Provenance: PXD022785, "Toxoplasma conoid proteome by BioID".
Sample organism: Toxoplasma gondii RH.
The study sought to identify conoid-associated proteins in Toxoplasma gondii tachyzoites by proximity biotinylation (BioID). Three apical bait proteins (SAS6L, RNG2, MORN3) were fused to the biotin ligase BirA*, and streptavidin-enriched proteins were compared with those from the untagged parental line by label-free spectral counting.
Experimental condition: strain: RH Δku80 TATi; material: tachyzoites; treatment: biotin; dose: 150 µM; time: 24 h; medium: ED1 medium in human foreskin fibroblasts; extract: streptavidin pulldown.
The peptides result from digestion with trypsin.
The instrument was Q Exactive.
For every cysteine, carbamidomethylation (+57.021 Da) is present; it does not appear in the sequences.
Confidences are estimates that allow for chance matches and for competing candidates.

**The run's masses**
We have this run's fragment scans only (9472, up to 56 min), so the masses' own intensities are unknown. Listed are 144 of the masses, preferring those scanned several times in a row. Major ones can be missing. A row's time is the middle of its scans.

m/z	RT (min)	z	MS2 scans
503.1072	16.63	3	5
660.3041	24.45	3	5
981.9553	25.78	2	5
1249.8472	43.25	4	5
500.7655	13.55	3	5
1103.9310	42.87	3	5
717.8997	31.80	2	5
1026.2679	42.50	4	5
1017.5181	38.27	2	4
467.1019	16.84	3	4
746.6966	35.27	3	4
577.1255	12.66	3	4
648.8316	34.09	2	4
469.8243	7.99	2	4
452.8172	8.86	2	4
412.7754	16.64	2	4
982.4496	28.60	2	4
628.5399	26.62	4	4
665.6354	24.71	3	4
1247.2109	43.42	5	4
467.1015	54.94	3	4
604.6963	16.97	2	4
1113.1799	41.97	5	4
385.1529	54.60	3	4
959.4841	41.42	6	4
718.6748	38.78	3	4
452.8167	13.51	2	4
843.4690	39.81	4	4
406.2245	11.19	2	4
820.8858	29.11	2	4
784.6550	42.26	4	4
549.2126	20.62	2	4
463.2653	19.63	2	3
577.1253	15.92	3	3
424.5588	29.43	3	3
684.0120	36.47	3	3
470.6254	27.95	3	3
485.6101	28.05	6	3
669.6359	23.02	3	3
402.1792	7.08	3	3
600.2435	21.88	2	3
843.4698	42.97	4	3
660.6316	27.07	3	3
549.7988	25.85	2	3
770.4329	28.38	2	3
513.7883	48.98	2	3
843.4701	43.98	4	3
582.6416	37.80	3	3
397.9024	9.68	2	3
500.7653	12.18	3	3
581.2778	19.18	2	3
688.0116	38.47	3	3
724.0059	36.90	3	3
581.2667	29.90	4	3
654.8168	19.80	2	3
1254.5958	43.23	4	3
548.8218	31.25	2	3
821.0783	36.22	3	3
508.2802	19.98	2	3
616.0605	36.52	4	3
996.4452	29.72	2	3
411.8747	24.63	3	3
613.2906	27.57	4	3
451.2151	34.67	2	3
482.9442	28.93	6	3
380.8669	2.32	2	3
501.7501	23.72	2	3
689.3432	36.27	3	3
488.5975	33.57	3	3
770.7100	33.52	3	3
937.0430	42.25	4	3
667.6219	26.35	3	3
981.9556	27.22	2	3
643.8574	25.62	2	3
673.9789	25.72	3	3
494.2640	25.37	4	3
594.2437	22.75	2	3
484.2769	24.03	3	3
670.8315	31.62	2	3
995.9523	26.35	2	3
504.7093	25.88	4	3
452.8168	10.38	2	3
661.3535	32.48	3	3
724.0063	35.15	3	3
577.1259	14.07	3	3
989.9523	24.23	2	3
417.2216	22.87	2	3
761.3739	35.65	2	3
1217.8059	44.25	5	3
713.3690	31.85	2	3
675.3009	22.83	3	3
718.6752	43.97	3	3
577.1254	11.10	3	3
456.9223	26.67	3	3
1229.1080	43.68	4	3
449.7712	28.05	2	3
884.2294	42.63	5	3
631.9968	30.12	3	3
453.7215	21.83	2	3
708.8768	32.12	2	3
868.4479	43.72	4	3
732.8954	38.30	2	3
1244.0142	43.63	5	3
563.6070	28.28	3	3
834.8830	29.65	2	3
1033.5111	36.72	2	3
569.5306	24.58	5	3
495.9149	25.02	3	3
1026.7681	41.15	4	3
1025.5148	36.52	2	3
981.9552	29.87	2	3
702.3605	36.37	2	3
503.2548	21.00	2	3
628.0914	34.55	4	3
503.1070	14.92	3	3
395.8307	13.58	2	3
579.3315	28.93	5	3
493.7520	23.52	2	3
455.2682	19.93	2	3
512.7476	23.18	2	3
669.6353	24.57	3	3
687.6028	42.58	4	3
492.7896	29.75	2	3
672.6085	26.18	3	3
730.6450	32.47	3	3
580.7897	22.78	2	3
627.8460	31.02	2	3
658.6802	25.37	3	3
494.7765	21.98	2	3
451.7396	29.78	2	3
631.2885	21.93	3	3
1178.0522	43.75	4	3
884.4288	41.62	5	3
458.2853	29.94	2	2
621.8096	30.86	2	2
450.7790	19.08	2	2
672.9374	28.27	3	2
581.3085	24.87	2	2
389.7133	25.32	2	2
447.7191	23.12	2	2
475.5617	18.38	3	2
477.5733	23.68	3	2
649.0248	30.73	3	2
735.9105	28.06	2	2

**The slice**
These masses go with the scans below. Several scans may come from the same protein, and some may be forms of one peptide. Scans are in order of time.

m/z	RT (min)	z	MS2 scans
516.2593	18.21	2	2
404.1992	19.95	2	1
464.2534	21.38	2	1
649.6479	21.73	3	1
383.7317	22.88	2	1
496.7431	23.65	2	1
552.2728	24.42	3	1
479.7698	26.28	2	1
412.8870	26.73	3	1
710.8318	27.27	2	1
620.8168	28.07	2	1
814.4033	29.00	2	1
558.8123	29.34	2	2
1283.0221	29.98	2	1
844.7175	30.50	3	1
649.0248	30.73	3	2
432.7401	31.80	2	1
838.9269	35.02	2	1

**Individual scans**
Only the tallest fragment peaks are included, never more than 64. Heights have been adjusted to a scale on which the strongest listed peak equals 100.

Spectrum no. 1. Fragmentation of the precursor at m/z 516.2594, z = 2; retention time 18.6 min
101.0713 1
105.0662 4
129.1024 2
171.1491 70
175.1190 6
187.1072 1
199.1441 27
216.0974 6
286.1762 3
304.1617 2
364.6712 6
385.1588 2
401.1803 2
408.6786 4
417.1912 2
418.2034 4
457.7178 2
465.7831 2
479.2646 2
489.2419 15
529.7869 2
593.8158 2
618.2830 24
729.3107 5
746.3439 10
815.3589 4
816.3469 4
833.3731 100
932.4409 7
Assignments: 101.0713 (imm Q), 171.1491 (a2), 175.1190 (y1), 187.1072 (int. VS), 199.1441 (b2), 216.0974 (int. SQ), 286.1762 (b3), 304.1617 (y2), 364.6712 (y6-H2O++), 401.1803 (y3-NH3), 408.6786 (y7-NH3++), 417.1912 (y7++), 418.2034 (y3), 457.7178 (y8-H2O++), 489.2419 (y4), 618.2830 (y5), 729.3107 (y6-NH3), 746.3439 (y6), 815.3589 (y7-H2O), 816.3469 (y7-NH3), 833.3731 (y7), 932.4409 (y8)
Interpretation: VVSQEANER
Confidence: 99%
Close rivals: nothing close
From: Myosin-B/C (O00936)

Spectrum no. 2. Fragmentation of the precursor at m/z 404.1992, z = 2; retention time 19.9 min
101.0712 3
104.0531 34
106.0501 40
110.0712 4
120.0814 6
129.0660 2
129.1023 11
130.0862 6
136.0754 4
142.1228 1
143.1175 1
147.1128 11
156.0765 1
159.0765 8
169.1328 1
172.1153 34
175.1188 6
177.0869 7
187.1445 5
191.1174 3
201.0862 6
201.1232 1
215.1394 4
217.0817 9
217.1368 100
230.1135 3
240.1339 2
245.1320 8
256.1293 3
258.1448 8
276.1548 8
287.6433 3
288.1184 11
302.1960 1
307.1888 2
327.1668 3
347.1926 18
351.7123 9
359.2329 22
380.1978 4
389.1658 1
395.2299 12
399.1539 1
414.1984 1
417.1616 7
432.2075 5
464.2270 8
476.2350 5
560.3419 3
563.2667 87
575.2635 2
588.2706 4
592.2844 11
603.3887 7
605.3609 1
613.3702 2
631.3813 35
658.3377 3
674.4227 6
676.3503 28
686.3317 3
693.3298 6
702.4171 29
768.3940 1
Assignments: 104.0531 (imm M), 129.1023 (y1-H2O), 130.0862 (y1-NH3), 147.1128 (y1), 201.0862 (int. EA), 201.1232 (int. IS), 217.0817 (int. SE), 217.1368 (a2), 245.1320 (b2), 258.1448 (y2-H2O), 276.1548 (y2), 288.1184 (int. SEA), 347.1926 (y3), 417.1616 (int. SEAE), 476.2350 (y4), 563.2667 (y5), 658.3377 (y6-H2O), 676.3503 (y6)
Interpretation: MISEAEK
Confidence: 99%
Close rivals: nothing close
From: Chaperonin protein BiP (BN1205_095730, A0A0F7V8D8)

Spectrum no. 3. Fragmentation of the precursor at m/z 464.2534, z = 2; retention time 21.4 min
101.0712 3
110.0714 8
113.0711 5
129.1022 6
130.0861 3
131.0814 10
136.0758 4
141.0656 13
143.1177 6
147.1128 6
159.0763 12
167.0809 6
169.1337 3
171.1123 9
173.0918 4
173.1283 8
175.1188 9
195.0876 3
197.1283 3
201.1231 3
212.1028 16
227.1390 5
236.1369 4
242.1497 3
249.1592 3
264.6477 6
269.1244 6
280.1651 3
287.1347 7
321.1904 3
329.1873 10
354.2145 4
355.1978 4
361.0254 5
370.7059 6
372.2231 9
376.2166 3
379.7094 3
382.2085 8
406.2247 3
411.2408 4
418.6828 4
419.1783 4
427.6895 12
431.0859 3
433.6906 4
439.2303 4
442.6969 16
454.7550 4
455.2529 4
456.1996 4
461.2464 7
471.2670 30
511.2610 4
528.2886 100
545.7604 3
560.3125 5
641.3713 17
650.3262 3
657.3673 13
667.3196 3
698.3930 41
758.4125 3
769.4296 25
Assignments: 101.0712 (imm Q), 131.0814 (a2), 141.0656 (b2-H2O), 143.1177 (int. GL-CO), 159.0763 (b2), 171.1123 (int. GL), 173.0918 (int. TA), 175.1188 (y1), 212.1028 (b3-H2O), 242.1497 (int. AGL), 264.6477 (y5++), 269.1244 (b4-H2O), 287.1347 (b4), 321.1904 (y6++), 382.2085 (b5-H2O), 439.2303 (b6-H2O), 455.2529 (prec-H2O++), 471.2670 (y4), 511.2610 (y5-NH3), 528.2886 (y5), 641.3713 (y6), 698.3930 (y7), 769.4296 (y8)
Interpretation: GTAGLGPQAR
Confidence: 99%
Close rivals: nothing close
From: Uncharacterized protein (BN1205_031020, B9QN77)

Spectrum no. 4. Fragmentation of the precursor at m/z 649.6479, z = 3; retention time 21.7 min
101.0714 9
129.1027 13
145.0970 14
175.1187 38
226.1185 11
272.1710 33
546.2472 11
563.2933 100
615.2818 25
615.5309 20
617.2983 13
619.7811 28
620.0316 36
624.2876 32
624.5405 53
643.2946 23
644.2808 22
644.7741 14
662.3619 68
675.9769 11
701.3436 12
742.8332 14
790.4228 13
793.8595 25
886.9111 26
Assignments: 101.0714 (imm Q), 175.1187 (y1), 226.1185 (b2-NH3), 272.1710 (y2), 546.2472 (b5), 563.2933 (y5), 643.2946 (b6), 662.3619 (y6), 701.3436 (y14++), 790.4228 (y7), 886.9111 (b18++)
Interpretation: NKSESPGQSGNAQVGAYPR
Confidence: 90%
Close rivals: nothing close
From: Uncharacterized protein (BN1205_031020, B9QN77)

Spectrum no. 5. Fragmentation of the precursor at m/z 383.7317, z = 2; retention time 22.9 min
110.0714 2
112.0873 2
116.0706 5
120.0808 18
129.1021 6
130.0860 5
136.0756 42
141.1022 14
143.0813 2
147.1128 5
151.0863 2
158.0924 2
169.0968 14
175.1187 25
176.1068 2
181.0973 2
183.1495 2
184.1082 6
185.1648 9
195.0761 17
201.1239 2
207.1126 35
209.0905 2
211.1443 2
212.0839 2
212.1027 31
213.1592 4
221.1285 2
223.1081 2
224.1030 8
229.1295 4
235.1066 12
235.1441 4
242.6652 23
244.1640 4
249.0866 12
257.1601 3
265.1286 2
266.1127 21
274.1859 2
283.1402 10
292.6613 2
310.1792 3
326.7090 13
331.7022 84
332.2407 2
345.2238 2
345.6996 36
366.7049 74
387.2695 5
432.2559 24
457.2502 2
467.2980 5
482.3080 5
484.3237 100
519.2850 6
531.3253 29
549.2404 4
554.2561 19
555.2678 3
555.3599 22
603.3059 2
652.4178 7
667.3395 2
Assignments: 112.0873 (imm R-NH3), 158.0924 (y1-NH3), 175.1187 (y1), 184.1082 (a2), 195.0761 (b2-NH3), 212.1027 (b2), 242.6652 (y4++), 257.1601 (y2-NH3), 265.1286 (b3-H2O), 266.1127 (b3-NH3), 274.1859 (y2), 283.1402 (b3), 326.7090 (y6++), 387.2695 (y3), 467.2980 (y4-NH3), 484.3237 (y4), 555.3599 (y5), 652.4178 (y6)
Interpretation: NPAPLVR
Confidence: 99%
Close rivals: nothing close
From: Uncharacterized protein (BN1205_031020, B9QN77)

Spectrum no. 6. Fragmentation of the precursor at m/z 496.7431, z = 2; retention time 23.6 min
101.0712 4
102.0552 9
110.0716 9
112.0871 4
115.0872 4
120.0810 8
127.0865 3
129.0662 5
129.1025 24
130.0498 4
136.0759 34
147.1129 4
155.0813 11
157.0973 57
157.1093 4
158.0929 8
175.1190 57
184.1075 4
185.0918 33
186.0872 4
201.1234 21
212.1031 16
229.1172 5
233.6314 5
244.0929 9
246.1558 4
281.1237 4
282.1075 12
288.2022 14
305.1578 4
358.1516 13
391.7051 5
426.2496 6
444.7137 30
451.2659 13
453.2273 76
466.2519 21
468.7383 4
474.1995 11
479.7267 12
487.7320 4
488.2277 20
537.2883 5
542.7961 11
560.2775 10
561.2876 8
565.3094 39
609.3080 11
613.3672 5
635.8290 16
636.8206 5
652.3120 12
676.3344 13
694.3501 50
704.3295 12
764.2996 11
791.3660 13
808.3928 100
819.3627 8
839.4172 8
Assignments: 102.0552 (imm E), 112.0871 (imm R-NH3), 136.0759 (imm Y), 157.0973 (a2), 157.1093 (y1-H2O), 158.0929 (y1-NH3), 175.1190 (y1), 184.1075 (int. PN-CO), 185.0918 (b2), 212.1031 (int. PN), 244.0929 (int. NE), 281.1237 (b3-H2O), 282.1075 (b3-NH3), 288.2022 (y2), 444.7137 (y7-NH3++), 451.2659 (y3), 453.2273 (y7++), 488.2277 (prec-NH3++), 565.3094 (y4), 676.3344 (y5-H2O), 694.3501 (y5), 791.3660 (y6-NH3), 808.3928 (y6)
Interpretation: SPNENYLR
Confidence: 99%
Close rivals: nothing close
From: Myosin-B/C (O00936)

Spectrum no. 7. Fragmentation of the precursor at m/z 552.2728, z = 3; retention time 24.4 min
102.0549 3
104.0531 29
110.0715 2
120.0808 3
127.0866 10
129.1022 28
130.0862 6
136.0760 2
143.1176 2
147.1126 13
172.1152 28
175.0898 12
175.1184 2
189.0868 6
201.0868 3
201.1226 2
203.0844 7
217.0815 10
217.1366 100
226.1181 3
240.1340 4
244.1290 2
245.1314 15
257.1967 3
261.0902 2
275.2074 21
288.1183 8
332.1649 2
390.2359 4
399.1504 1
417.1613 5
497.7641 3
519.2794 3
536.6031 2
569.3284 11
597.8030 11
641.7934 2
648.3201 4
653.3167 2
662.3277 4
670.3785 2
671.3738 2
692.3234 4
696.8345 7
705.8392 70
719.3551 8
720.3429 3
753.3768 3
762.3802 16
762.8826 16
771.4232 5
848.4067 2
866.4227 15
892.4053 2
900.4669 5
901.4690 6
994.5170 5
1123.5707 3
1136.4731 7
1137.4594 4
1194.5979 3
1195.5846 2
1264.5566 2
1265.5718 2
Compared with scan 2, the neutral mass is about 847.41 Da heavier. The peaks in common include scan 2's b2 and y1. Moved by the same mass: that scan's y2 to 1123.5707 (y9 here), y3 to 1194.5979 (y10 here).
Assignments: 102.0549 (imm E), 104.0531 (imm M), 120.0808 (imm F), 129.1022 (y1-H2O), 130.0862 (y1-NH3), 147.1126 (y1), 189.0868 (int. SE-CO), 201.0868 (int. EA), 201.1226 (int. IS), 217.0815 (int. SE), 217.1366 (a2), 244.1290 (int. DK), 245.1314 (b2), 257.1967 (y2-H2O), 275.2074 (y2), 288.1183 (int. SEA), 332.1649 (b3), 390.2359 (y3), 417.1613 (int. SEAE), 497.7641 (y8++), 519.2794 (y4), 597.8030 (y10++), 648.3201 (y5), 653.3167 (y11-H2O++), 662.3277 (y11++), 696.8345 (y12-H2O++), 705.8392 (y12++), 719.3551 (y6), 753.3768 (y13-H2O++), 762.3802 (y13++), 762.8826 (y13++ iso1), 848.4067 (y7-H2O), 866.4227 (y7), 994.5170 (y8), 1123.5707 (y9), 1194.5979 (y10), 1265.5718 (b11)
Interpretation: MISEAEKFAEEDKK
Confidence: 99%
Close rivals: nothing close
From: Chaperonin protein BiP (BN1205_095730, A0A0F7V8D8)

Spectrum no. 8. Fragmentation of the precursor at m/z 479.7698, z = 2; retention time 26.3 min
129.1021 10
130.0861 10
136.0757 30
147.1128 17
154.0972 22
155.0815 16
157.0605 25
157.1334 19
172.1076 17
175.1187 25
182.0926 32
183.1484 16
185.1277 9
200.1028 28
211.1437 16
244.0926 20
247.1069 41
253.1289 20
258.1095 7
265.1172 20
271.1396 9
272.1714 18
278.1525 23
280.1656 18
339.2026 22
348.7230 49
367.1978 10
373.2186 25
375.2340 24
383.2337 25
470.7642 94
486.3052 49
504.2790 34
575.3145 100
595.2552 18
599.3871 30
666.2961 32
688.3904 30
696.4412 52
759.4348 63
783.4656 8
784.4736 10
Assignments: 157.1334 (int. AI-CO), 172.1076 (a2), 175.1187 (y1), 182.0926 (b2-H2O), 185.1277 (int. AI), 200.1028 (b2), 253.1289 (b3-H2O), 271.1396 (b3), 367.1978 (b4-NH3), 375.2340 (y3), 470.7642 (prec-H2O++), 504.2790 (y4), 575.3145 (y5), 759.4348 (y7)
Interpretation: QAAIAELSR
Confidence: 99%
Close rivals: nothing close
From: Uncharacterized protein (BN1205_031020, B9QN77)

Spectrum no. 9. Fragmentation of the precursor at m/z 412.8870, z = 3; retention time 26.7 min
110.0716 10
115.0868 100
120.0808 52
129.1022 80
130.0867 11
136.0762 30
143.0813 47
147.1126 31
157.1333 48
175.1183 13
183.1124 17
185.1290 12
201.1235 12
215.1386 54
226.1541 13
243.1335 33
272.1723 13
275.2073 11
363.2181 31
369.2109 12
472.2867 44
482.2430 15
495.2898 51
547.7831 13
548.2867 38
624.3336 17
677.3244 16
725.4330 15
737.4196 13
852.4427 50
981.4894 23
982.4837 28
Assignments: 115.0868 (a2), 129.1022 (y1-H2O), 130.0867 (y1-NH3), 136.0762 (imm Y), 143.0813 (b2), 147.1126 (y1), 157.1333 (int. AL-CO), 185.1290 (int. AL), 215.1386 (int. LE-CO), 243.1335 (int. LE), 275.2073 (y2), 369.2109 (y6++), 482.2430 (y8-H2O++), 495.2898 (y4), 547.7831 (y9++), 624.3336 (y5), 737.4196 (y6), 852.4427 (y7), 981.4894 (y8)
Interpretation: AALEDLEGYKK
Confidence: 99%
Close rivals: nothing close
From: Myosin-B/C (O00936)

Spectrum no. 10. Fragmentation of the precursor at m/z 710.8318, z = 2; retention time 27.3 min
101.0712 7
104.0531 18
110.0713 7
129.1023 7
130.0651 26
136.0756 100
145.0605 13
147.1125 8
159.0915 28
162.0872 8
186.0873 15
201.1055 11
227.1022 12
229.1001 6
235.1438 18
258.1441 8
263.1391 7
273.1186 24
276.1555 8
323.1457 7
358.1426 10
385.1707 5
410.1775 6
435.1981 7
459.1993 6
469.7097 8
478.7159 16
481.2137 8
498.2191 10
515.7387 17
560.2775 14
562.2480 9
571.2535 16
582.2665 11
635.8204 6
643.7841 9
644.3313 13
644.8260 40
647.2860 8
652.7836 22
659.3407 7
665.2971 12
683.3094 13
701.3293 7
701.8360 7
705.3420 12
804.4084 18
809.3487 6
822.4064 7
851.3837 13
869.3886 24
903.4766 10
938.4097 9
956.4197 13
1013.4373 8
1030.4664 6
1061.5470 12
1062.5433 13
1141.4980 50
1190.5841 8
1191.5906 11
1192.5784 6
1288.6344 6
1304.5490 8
Assignments: nothing assigned
Interpretation: unassigned
Several fragments fit a peptide of similar m/z: MPEGTVVSNVEEK (2+, m/z 709.84): 147.1125 (y1), 229.1001 (b2), 276.1555 (y2), 358.1426 (b3), 705.3420 (y6), 804.4084 (y7), 903.4766 (y8), 1061.5470 (y10), 1190.5841 (y11)

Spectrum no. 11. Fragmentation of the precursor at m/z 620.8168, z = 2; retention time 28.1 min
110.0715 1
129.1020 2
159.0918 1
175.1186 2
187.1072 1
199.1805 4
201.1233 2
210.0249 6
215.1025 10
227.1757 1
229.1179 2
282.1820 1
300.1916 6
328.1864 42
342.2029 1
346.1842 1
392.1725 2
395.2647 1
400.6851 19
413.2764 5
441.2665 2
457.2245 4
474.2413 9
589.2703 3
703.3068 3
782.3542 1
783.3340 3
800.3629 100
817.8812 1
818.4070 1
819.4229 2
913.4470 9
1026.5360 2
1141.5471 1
Assignments: 175.1186 (y1), 187.1072 (a2), 199.1805 (int. II-CO), 201.1233 (int. DI-CO), 215.1025 (b2), 227.1757 (int. II), 229.1179 (int. DI), 300.1916 (a3), 328.1864 (b3), 342.2029 (int. DII), 346.1842 (y3), 392.1725 (y7-NH3++), 400.6851 (y7++), 413.2764 (a4), 441.2665 (b4), 457.2245 (y8++), 474.2413 (y4), 589.2703 (y5), 703.3068 (y6), 782.3542 (y7-H2O), 783.3340 (y7-NH3), 800.3629 (y7), 913.4470 (y8), 1026.5360 (y9), 1141.5471 (y10)
Interpretation: VDIIPNDQGNR
Confidence: 99%
Close rivals: nothing close
From: Chaperonin protein BiP (BN1205_095730, A0A0F7V8D8)

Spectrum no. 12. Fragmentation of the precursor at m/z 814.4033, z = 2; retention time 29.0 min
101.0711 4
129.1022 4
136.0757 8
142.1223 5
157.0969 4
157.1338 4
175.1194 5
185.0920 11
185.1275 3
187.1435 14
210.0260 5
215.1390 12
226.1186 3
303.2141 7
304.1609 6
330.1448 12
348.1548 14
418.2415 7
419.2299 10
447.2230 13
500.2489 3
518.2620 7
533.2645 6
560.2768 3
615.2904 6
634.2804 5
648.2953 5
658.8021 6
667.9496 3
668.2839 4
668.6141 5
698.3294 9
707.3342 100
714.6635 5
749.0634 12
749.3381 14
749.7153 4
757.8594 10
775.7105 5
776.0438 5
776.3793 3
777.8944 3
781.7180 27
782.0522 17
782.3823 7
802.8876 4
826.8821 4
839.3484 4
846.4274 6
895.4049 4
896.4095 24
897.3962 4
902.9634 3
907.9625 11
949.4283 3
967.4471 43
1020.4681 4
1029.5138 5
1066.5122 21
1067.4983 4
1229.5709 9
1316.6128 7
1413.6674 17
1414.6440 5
Assignments: 129.1022 (y1-H2O), 136.0757 (imm Y), 157.0969 (int. PS-CO), 185.0920 (int. PS), 187.1435 (a2), 215.1390 (b2), 303.2141 (y2), 330.1448 (int. PSY-H2O), 348.1548 (int. PSY), 418.2415 (y3), 419.2299 (int. VAFT), 447.2230 (int. PSYV), 518.2620 (int. PSYVA), 533.2645 (y4), 615.2904 (y10++), 648.2953 (y5), 658.8021 (y11++), 698.3294 (y12-H2O++), 707.3342 (y12++), 749.3381 (y6), 757.8594 (y13++), 896.4095 (y7), 949.4283 (y8-H2O), 967.4471 (y8), 1066.5122 (y9), 1229.5709 (y10), 1316.6128 (y11), 1413.6674 (y12)
Interpretation: ITPSYVAFTDDDRK
Confidence: 99%
Close rivals: nothing close
From: Chaperonin protein BiP (BN1205_095730, A0A0F7V8D8)

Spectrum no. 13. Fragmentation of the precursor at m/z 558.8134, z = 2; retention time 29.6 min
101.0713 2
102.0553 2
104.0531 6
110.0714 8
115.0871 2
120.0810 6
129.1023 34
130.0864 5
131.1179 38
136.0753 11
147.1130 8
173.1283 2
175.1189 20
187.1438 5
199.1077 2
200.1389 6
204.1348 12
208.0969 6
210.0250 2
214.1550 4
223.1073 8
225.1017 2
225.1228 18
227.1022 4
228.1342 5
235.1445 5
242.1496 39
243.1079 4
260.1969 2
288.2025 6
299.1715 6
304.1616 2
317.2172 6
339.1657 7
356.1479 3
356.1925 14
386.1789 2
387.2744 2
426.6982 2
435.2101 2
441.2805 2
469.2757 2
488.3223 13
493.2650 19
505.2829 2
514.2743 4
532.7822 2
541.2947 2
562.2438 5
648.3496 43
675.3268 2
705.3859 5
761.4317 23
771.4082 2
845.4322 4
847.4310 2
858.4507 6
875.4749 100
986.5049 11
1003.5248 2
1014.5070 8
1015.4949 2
Assignments: 101.0713 (imm Q), 175.1189 (y1), 200.1389 (int. NI-CO), 214.1550 (a2), 225.1228 (b2-NH3), 228.1342 (int. NI), 242.1496 (b2), 243.1079 (int. QN), 288.2025 (y2), 339.1657 (b3-NH3), 356.1925 (b3), 387.2744 (y3), 441.2805 (a4), 469.2757 (b4), 488.3223 (y4), 493.2650 (y8-H2O++), 648.3496 (y5), 761.4317 (y6), 858.4507 (y7-NH3), 875.4749 (y7), 986.5049 (y8-NH3), 1003.5248 (y8)
Interpretation: LQNICTVIR
Confidence: 99%
Close rivals: nothing close
From: Myosin-B/C (O00936)

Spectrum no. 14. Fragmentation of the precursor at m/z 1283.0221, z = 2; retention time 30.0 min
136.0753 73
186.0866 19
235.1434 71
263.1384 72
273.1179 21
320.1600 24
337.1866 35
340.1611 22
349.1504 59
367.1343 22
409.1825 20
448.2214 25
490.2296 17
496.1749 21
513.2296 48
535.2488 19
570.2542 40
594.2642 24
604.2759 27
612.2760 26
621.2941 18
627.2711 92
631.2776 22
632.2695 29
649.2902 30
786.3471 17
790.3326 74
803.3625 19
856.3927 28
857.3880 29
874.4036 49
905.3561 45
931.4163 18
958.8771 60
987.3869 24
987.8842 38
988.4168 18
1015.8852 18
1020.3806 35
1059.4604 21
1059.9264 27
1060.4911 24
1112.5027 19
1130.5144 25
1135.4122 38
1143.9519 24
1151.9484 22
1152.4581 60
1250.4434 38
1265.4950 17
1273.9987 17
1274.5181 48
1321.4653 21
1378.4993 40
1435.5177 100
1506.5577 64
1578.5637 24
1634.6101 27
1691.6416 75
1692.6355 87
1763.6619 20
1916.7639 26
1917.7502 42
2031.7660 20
Assignments: 136.0753 (imm Y), 186.0866 (int. GQ), 235.1434 (a2), 263.1384 (b2), 273.1179 (int. GQS), 320.1600 (b3), 340.1611 (int. PGAGG), 349.1504 (int. YGQ), 367.1343 (int. GGHD), 448.2214 (b4), 513.2296 (y4), 535.2488 (b5), 570.2542 (y5), 621.2941 (a7), 627.2711 (y6), 631.2776 (b7-H2O), 632.2695 (b7-NH3), 649.2902 (b7), 786.3471 (b9-NH3), 790.3326 (y7), 803.3625 (b9), 856.3927 (b10-H2O), 857.3880 (b10-NH3), 874.4036 (b10), 905.3561 (y8), 931.4163 (b11), 958.8771 (y21++), 987.3869 (y22++), 987.8842 (y22++ iso1), 1015.8852 (y23++), 1020.3806 (y9), 1112.5027 (b14-H2O), 1130.5144 (b14), 1135.4122 (y10), 1143.9519 (b26-H2O++), 1151.9484 (y26++), 1250.4434 (y11), 1273.9987 (prec-H2O++), 1274.5181 (prec-NH3++), 1321.4653 (y12), 1378.4993 (y13), 1435.5177 (y14), 1506.5577 (y15), 1634.6101 (y17), 1691.6416 (y18), 1692.6355 (y18 iso1), 1916.7639 (y21)
Interpretation: VYGQSGGPGAGGAAGGADDDDYGGHDEL
Confidence: 99%
Close rivals: nothing close
From: Chaperonin protein BiP (BN1205_095730, A0A0F7V8D8)

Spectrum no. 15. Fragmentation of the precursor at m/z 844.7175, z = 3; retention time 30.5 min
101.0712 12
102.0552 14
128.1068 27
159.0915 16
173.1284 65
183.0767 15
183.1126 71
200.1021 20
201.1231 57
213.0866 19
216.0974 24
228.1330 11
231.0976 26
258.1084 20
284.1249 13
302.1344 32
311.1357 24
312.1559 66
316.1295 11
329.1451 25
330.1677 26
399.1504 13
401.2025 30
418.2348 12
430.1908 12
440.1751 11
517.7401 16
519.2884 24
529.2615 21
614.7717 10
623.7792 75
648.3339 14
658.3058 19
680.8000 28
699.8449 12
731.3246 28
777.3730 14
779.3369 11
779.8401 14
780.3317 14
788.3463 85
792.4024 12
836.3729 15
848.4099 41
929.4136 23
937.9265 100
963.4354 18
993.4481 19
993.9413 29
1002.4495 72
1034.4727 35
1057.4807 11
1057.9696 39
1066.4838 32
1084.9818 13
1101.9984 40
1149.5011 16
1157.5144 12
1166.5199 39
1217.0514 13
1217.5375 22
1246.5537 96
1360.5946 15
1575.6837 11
Assignments: 101.0712 (imm Q), 102.0552 (imm E), 159.0915 (imm W), 173.1284 (a2), 183.1126 (b2-H2O), 200.1021 (int. AQ), 201.1231 (b2), 213.0866 (int. PD), 216.0974 (int. NT), 228.1330 (int. LN), 231.0976 (int. TE), 258.1084 (int. QE), 284.1249 (int. PDA), 302.1344 (int. TEA), 311.1357 (int. EAQ-H2O), 312.1559 (b3-H2O), 316.1295 (int. EW), 329.1451 (int. EAQ), 330.1677 (b3), 399.1504 (int. PDAD), 401.2025 (b4), 430.1908 (int. TEAQ), 517.7401 (y9++), 519.2884 (y4), 529.2615 (b5), 614.7717 (y11-H2O++), 623.7792 (y11++), 648.3339 (y5), 658.3058 (b6), 680.8000 (y12++), 731.3246 (y13++), 777.3730 (y6), 779.3369 (y14-H2O++), 779.8401 (y14-NH3++), 788.3463 (y14++), 836.3729 (y15-NH3++), 848.4099 (y7), 929.4136 (y16-NH3++), 937.9265 (y16++), 963.4354 (y8), 993.4481 (y17-H2O++), 993.9413 (y17-NH3++), 1002.4495 (y17++), 1034.4727 (y9), 1057.4807 (y18-H2O++), 1057.9696 (y18-NH3++), 1066.4838 (y18++), 1101.9984 (y19++), 1149.5011 (y10), 1157.5144 (y20-H2O++), 1166.5199 (y20++), 1217.0514 (y21++), 1246.5537 (y11), 1360.5946 (y12), 1575.6837 (y14)
Interpretation: VTEAQEWLNTNPDADAEETRDK
Confidence: 99%
Close rivals: nothing close
From: Chaperonin protein BiP (BN1205_095730, A0A0F7V8D8)

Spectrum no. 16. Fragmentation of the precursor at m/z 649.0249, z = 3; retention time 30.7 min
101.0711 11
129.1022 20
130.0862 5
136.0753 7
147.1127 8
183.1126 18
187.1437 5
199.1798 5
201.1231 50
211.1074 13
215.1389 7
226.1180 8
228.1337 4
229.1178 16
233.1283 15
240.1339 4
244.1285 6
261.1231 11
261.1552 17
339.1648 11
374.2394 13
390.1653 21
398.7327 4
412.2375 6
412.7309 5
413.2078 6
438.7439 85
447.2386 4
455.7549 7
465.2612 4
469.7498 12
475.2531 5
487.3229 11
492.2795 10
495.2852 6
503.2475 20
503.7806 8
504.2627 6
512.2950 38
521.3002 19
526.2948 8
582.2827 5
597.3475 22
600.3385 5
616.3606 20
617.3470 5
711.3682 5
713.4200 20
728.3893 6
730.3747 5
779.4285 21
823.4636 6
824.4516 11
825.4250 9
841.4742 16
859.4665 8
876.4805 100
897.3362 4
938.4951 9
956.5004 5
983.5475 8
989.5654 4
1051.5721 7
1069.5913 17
Assignments: 101.0711 (imm Q), 129.1022 (y1-H2O), 130.0862 (y1-NH3), 136.0753 (imm Y), 147.1127 (y1), 201.1231 (a2), 211.1074 (b2-H2O), 228.1337 (int. VQ), 229.1178 (b2), 233.1283 (int. PY-CO), 244.1285 (y2-NH3), 261.1231 (int. PY), 261.1552 (y2), 339.1648 (b3-H2O), 374.2394 (y3), 390.1653 (int. PYE), 413.2078 (b7-H2O++), 438.7439 (y7++), 469.7498 (b8-H2O++), 487.3229 (y4), 495.2852 (y8++), 503.2475 (int. LPYE), 526.2948 (b9-H2O++), 582.2827 (b5-H2O), 600.3385 (y10-H2O++), 616.3606 (y5), 711.3682 (b6-NH3), 728.3893 (b6), 730.3747 (int. PYEIIN), 779.4285 (y6), 876.4805 (y7), 938.4951 (b8-H2O), 956.5004 (b8), 989.5654 (y8), 1051.5721 (b9-H2O), 1069.5913 (b9)
Interpretation: EVQKDKDLLPYEIINK
Confidence: 98%
Close rivals: nothing close
From: Chaperonin protein BiP (BN1205_095730, A0A0F7V8D8)

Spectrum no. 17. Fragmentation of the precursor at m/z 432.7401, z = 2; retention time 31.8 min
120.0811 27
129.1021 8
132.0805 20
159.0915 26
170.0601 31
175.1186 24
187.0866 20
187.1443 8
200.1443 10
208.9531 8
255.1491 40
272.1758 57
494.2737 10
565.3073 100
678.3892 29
Assignments: 120.0811 (imm F), 159.0915 (imm W), 175.1186 (y1), 272.1758 (a2), 494.2737 (y4), 565.3073 (y5), 678.3892 (y6)
Interpretation: WIATAFR
Confidence: 99%
Close rivals: nothing close
From: 14-3-3 superfamily protein (BN1205_068735, A0A125YQT2)

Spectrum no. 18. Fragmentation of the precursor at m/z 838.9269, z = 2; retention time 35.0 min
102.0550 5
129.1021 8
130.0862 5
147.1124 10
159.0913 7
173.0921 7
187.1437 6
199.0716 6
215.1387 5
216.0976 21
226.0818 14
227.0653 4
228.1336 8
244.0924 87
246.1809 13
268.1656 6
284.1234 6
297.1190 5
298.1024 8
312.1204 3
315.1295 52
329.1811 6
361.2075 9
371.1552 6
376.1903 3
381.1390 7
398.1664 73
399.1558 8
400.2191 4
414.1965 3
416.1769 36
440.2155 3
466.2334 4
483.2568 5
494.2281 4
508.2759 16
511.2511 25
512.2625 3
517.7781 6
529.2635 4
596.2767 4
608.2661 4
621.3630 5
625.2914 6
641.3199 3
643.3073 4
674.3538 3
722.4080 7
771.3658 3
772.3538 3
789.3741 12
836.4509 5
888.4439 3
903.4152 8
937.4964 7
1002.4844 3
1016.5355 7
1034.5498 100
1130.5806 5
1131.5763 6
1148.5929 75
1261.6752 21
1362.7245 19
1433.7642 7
Assignments: 102.0550 (imm E), 129.1021 (y1-H2O), 130.0862 (y1-NH3), 147.1124 (y1), 173.0921 (int. AT), 187.1437 (int. TI-CO), 215.1387 (int. TI), 216.0976 (a2), 226.0818 (b2-H2O), 227.0653 (b2-NH3), 228.1336 (int. IN), 244.0924 (b2), 246.1809 (y2), 297.1190 (b3-H2O), 298.1024 (b3-NH3), 315.1295 (b3), 329.1811 (int. TIN), 361.2075 (y3), 398.1664 (b4-H2O), 400.2191 (int. ATIN), 414.1965 (int. PTNT), 416.1769 (b4), 508.2759 (y4), 511.2511 (b5-H2O), 517.7781 (y9++), 529.2635 (b5), 621.3630 (y5), 625.2914 (b6-H2O), 643.3073 (b6), 674.3538 (int. PTNTLF), 722.4080 (y6), 836.4509 (y7), 937.4964 (y8), 1016.5355 (y9-H2O), 1034.5498 (y9), 1130.5806 (y10-H2O), 1131.5763 (y10-NH3), 1148.5929 (y10), 1261.6752 (y11), 1362.7245 (y12), 1433.7642 (y13)
Interpretation: NEATINPTNTLFDVK
Confidence: 99%
Close rivals: nothing close
From: Chaperonin protein BiP (BN1205_095730, A0A0F7V8D8)

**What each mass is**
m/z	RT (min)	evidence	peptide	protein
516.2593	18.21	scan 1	VVSQEANER	Myosin-B/C (O00936)
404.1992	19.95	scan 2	MISEAEK	Chaperonin protein BiP (A0A0F7V8D8)
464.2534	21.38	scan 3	GTAGLGPQAR	Uncharacterized protein (B9QN77)
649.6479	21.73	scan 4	NKSESPGQSGNAQVGAYPR	Uncharacterized protein (B9QN77)
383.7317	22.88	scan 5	NPAPLVR	Uncharacterized protein (B9QN77)
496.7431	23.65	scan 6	SPNENYLR	Myosin-B/C (O00936)
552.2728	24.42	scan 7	MISEAEKFAEEDKK	Chaperonin protein BiP (A0A0F7V8D8)
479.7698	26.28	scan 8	QAAIAELSR	Uncharacterized protein (B9QN77)
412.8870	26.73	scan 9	AALEDLEGYKK	Myosin-B/C (O00936)
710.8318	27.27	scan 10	unknown	-
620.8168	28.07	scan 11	VDIIPNDQGNR	Chaperonin protein BiP (A0A0F7V8D8)
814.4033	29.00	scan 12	ITPSYVAFTDDDRK	Chaperonin protein BiP (A0A0F7V8D8)
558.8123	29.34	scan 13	LQNICTVIR	Myosin-B/C (O00936)
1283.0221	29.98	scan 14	VYGQSGGPGAGGAAGGADDDDYGGHDEL	Chaperonin protein BiP (A0A0F7V8D8)
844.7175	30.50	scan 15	VTEAQEWLNTNPDADAEETRDK	Chaperonin protein BiP (A0A0F7V8D8)
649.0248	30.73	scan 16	EVQKDKDLLPYEIINK	Chaperonin protein BiP (A0A0F7V8D8)
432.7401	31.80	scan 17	WIATAFR	14-3-3 superfamily protein (A0A125YQT2)
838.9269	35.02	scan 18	NEATINPTNTLFDVK	Chaperonin protein BiP (A0A0F7V8D8)

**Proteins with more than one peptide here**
- Scans 1, 6, 9 and 13: 4 peptides of Myosin-B/C (O00936). These scans cover residues 181-191, 284-292, 913-920 and 960-968 of its 1171 residues.
- Scans 2, 7, 11, 12, 14, 15, 16 and 18: 8 peptides of Chaperonin protein BiP (BN1205_095730, A0A0F7V8D8). These scans cover residues 61-85, 92-106, 117-132, 548-561, 605-626 and 641-668 of its 668 residues.
- Scans 3, 4, 5 and 8: 4 peptides of Uncharacterized protein (BN1205_031020, B9QN77). These scans cover residues 382-400, 585-594, 692-700 and 815-821 of its 931 residues.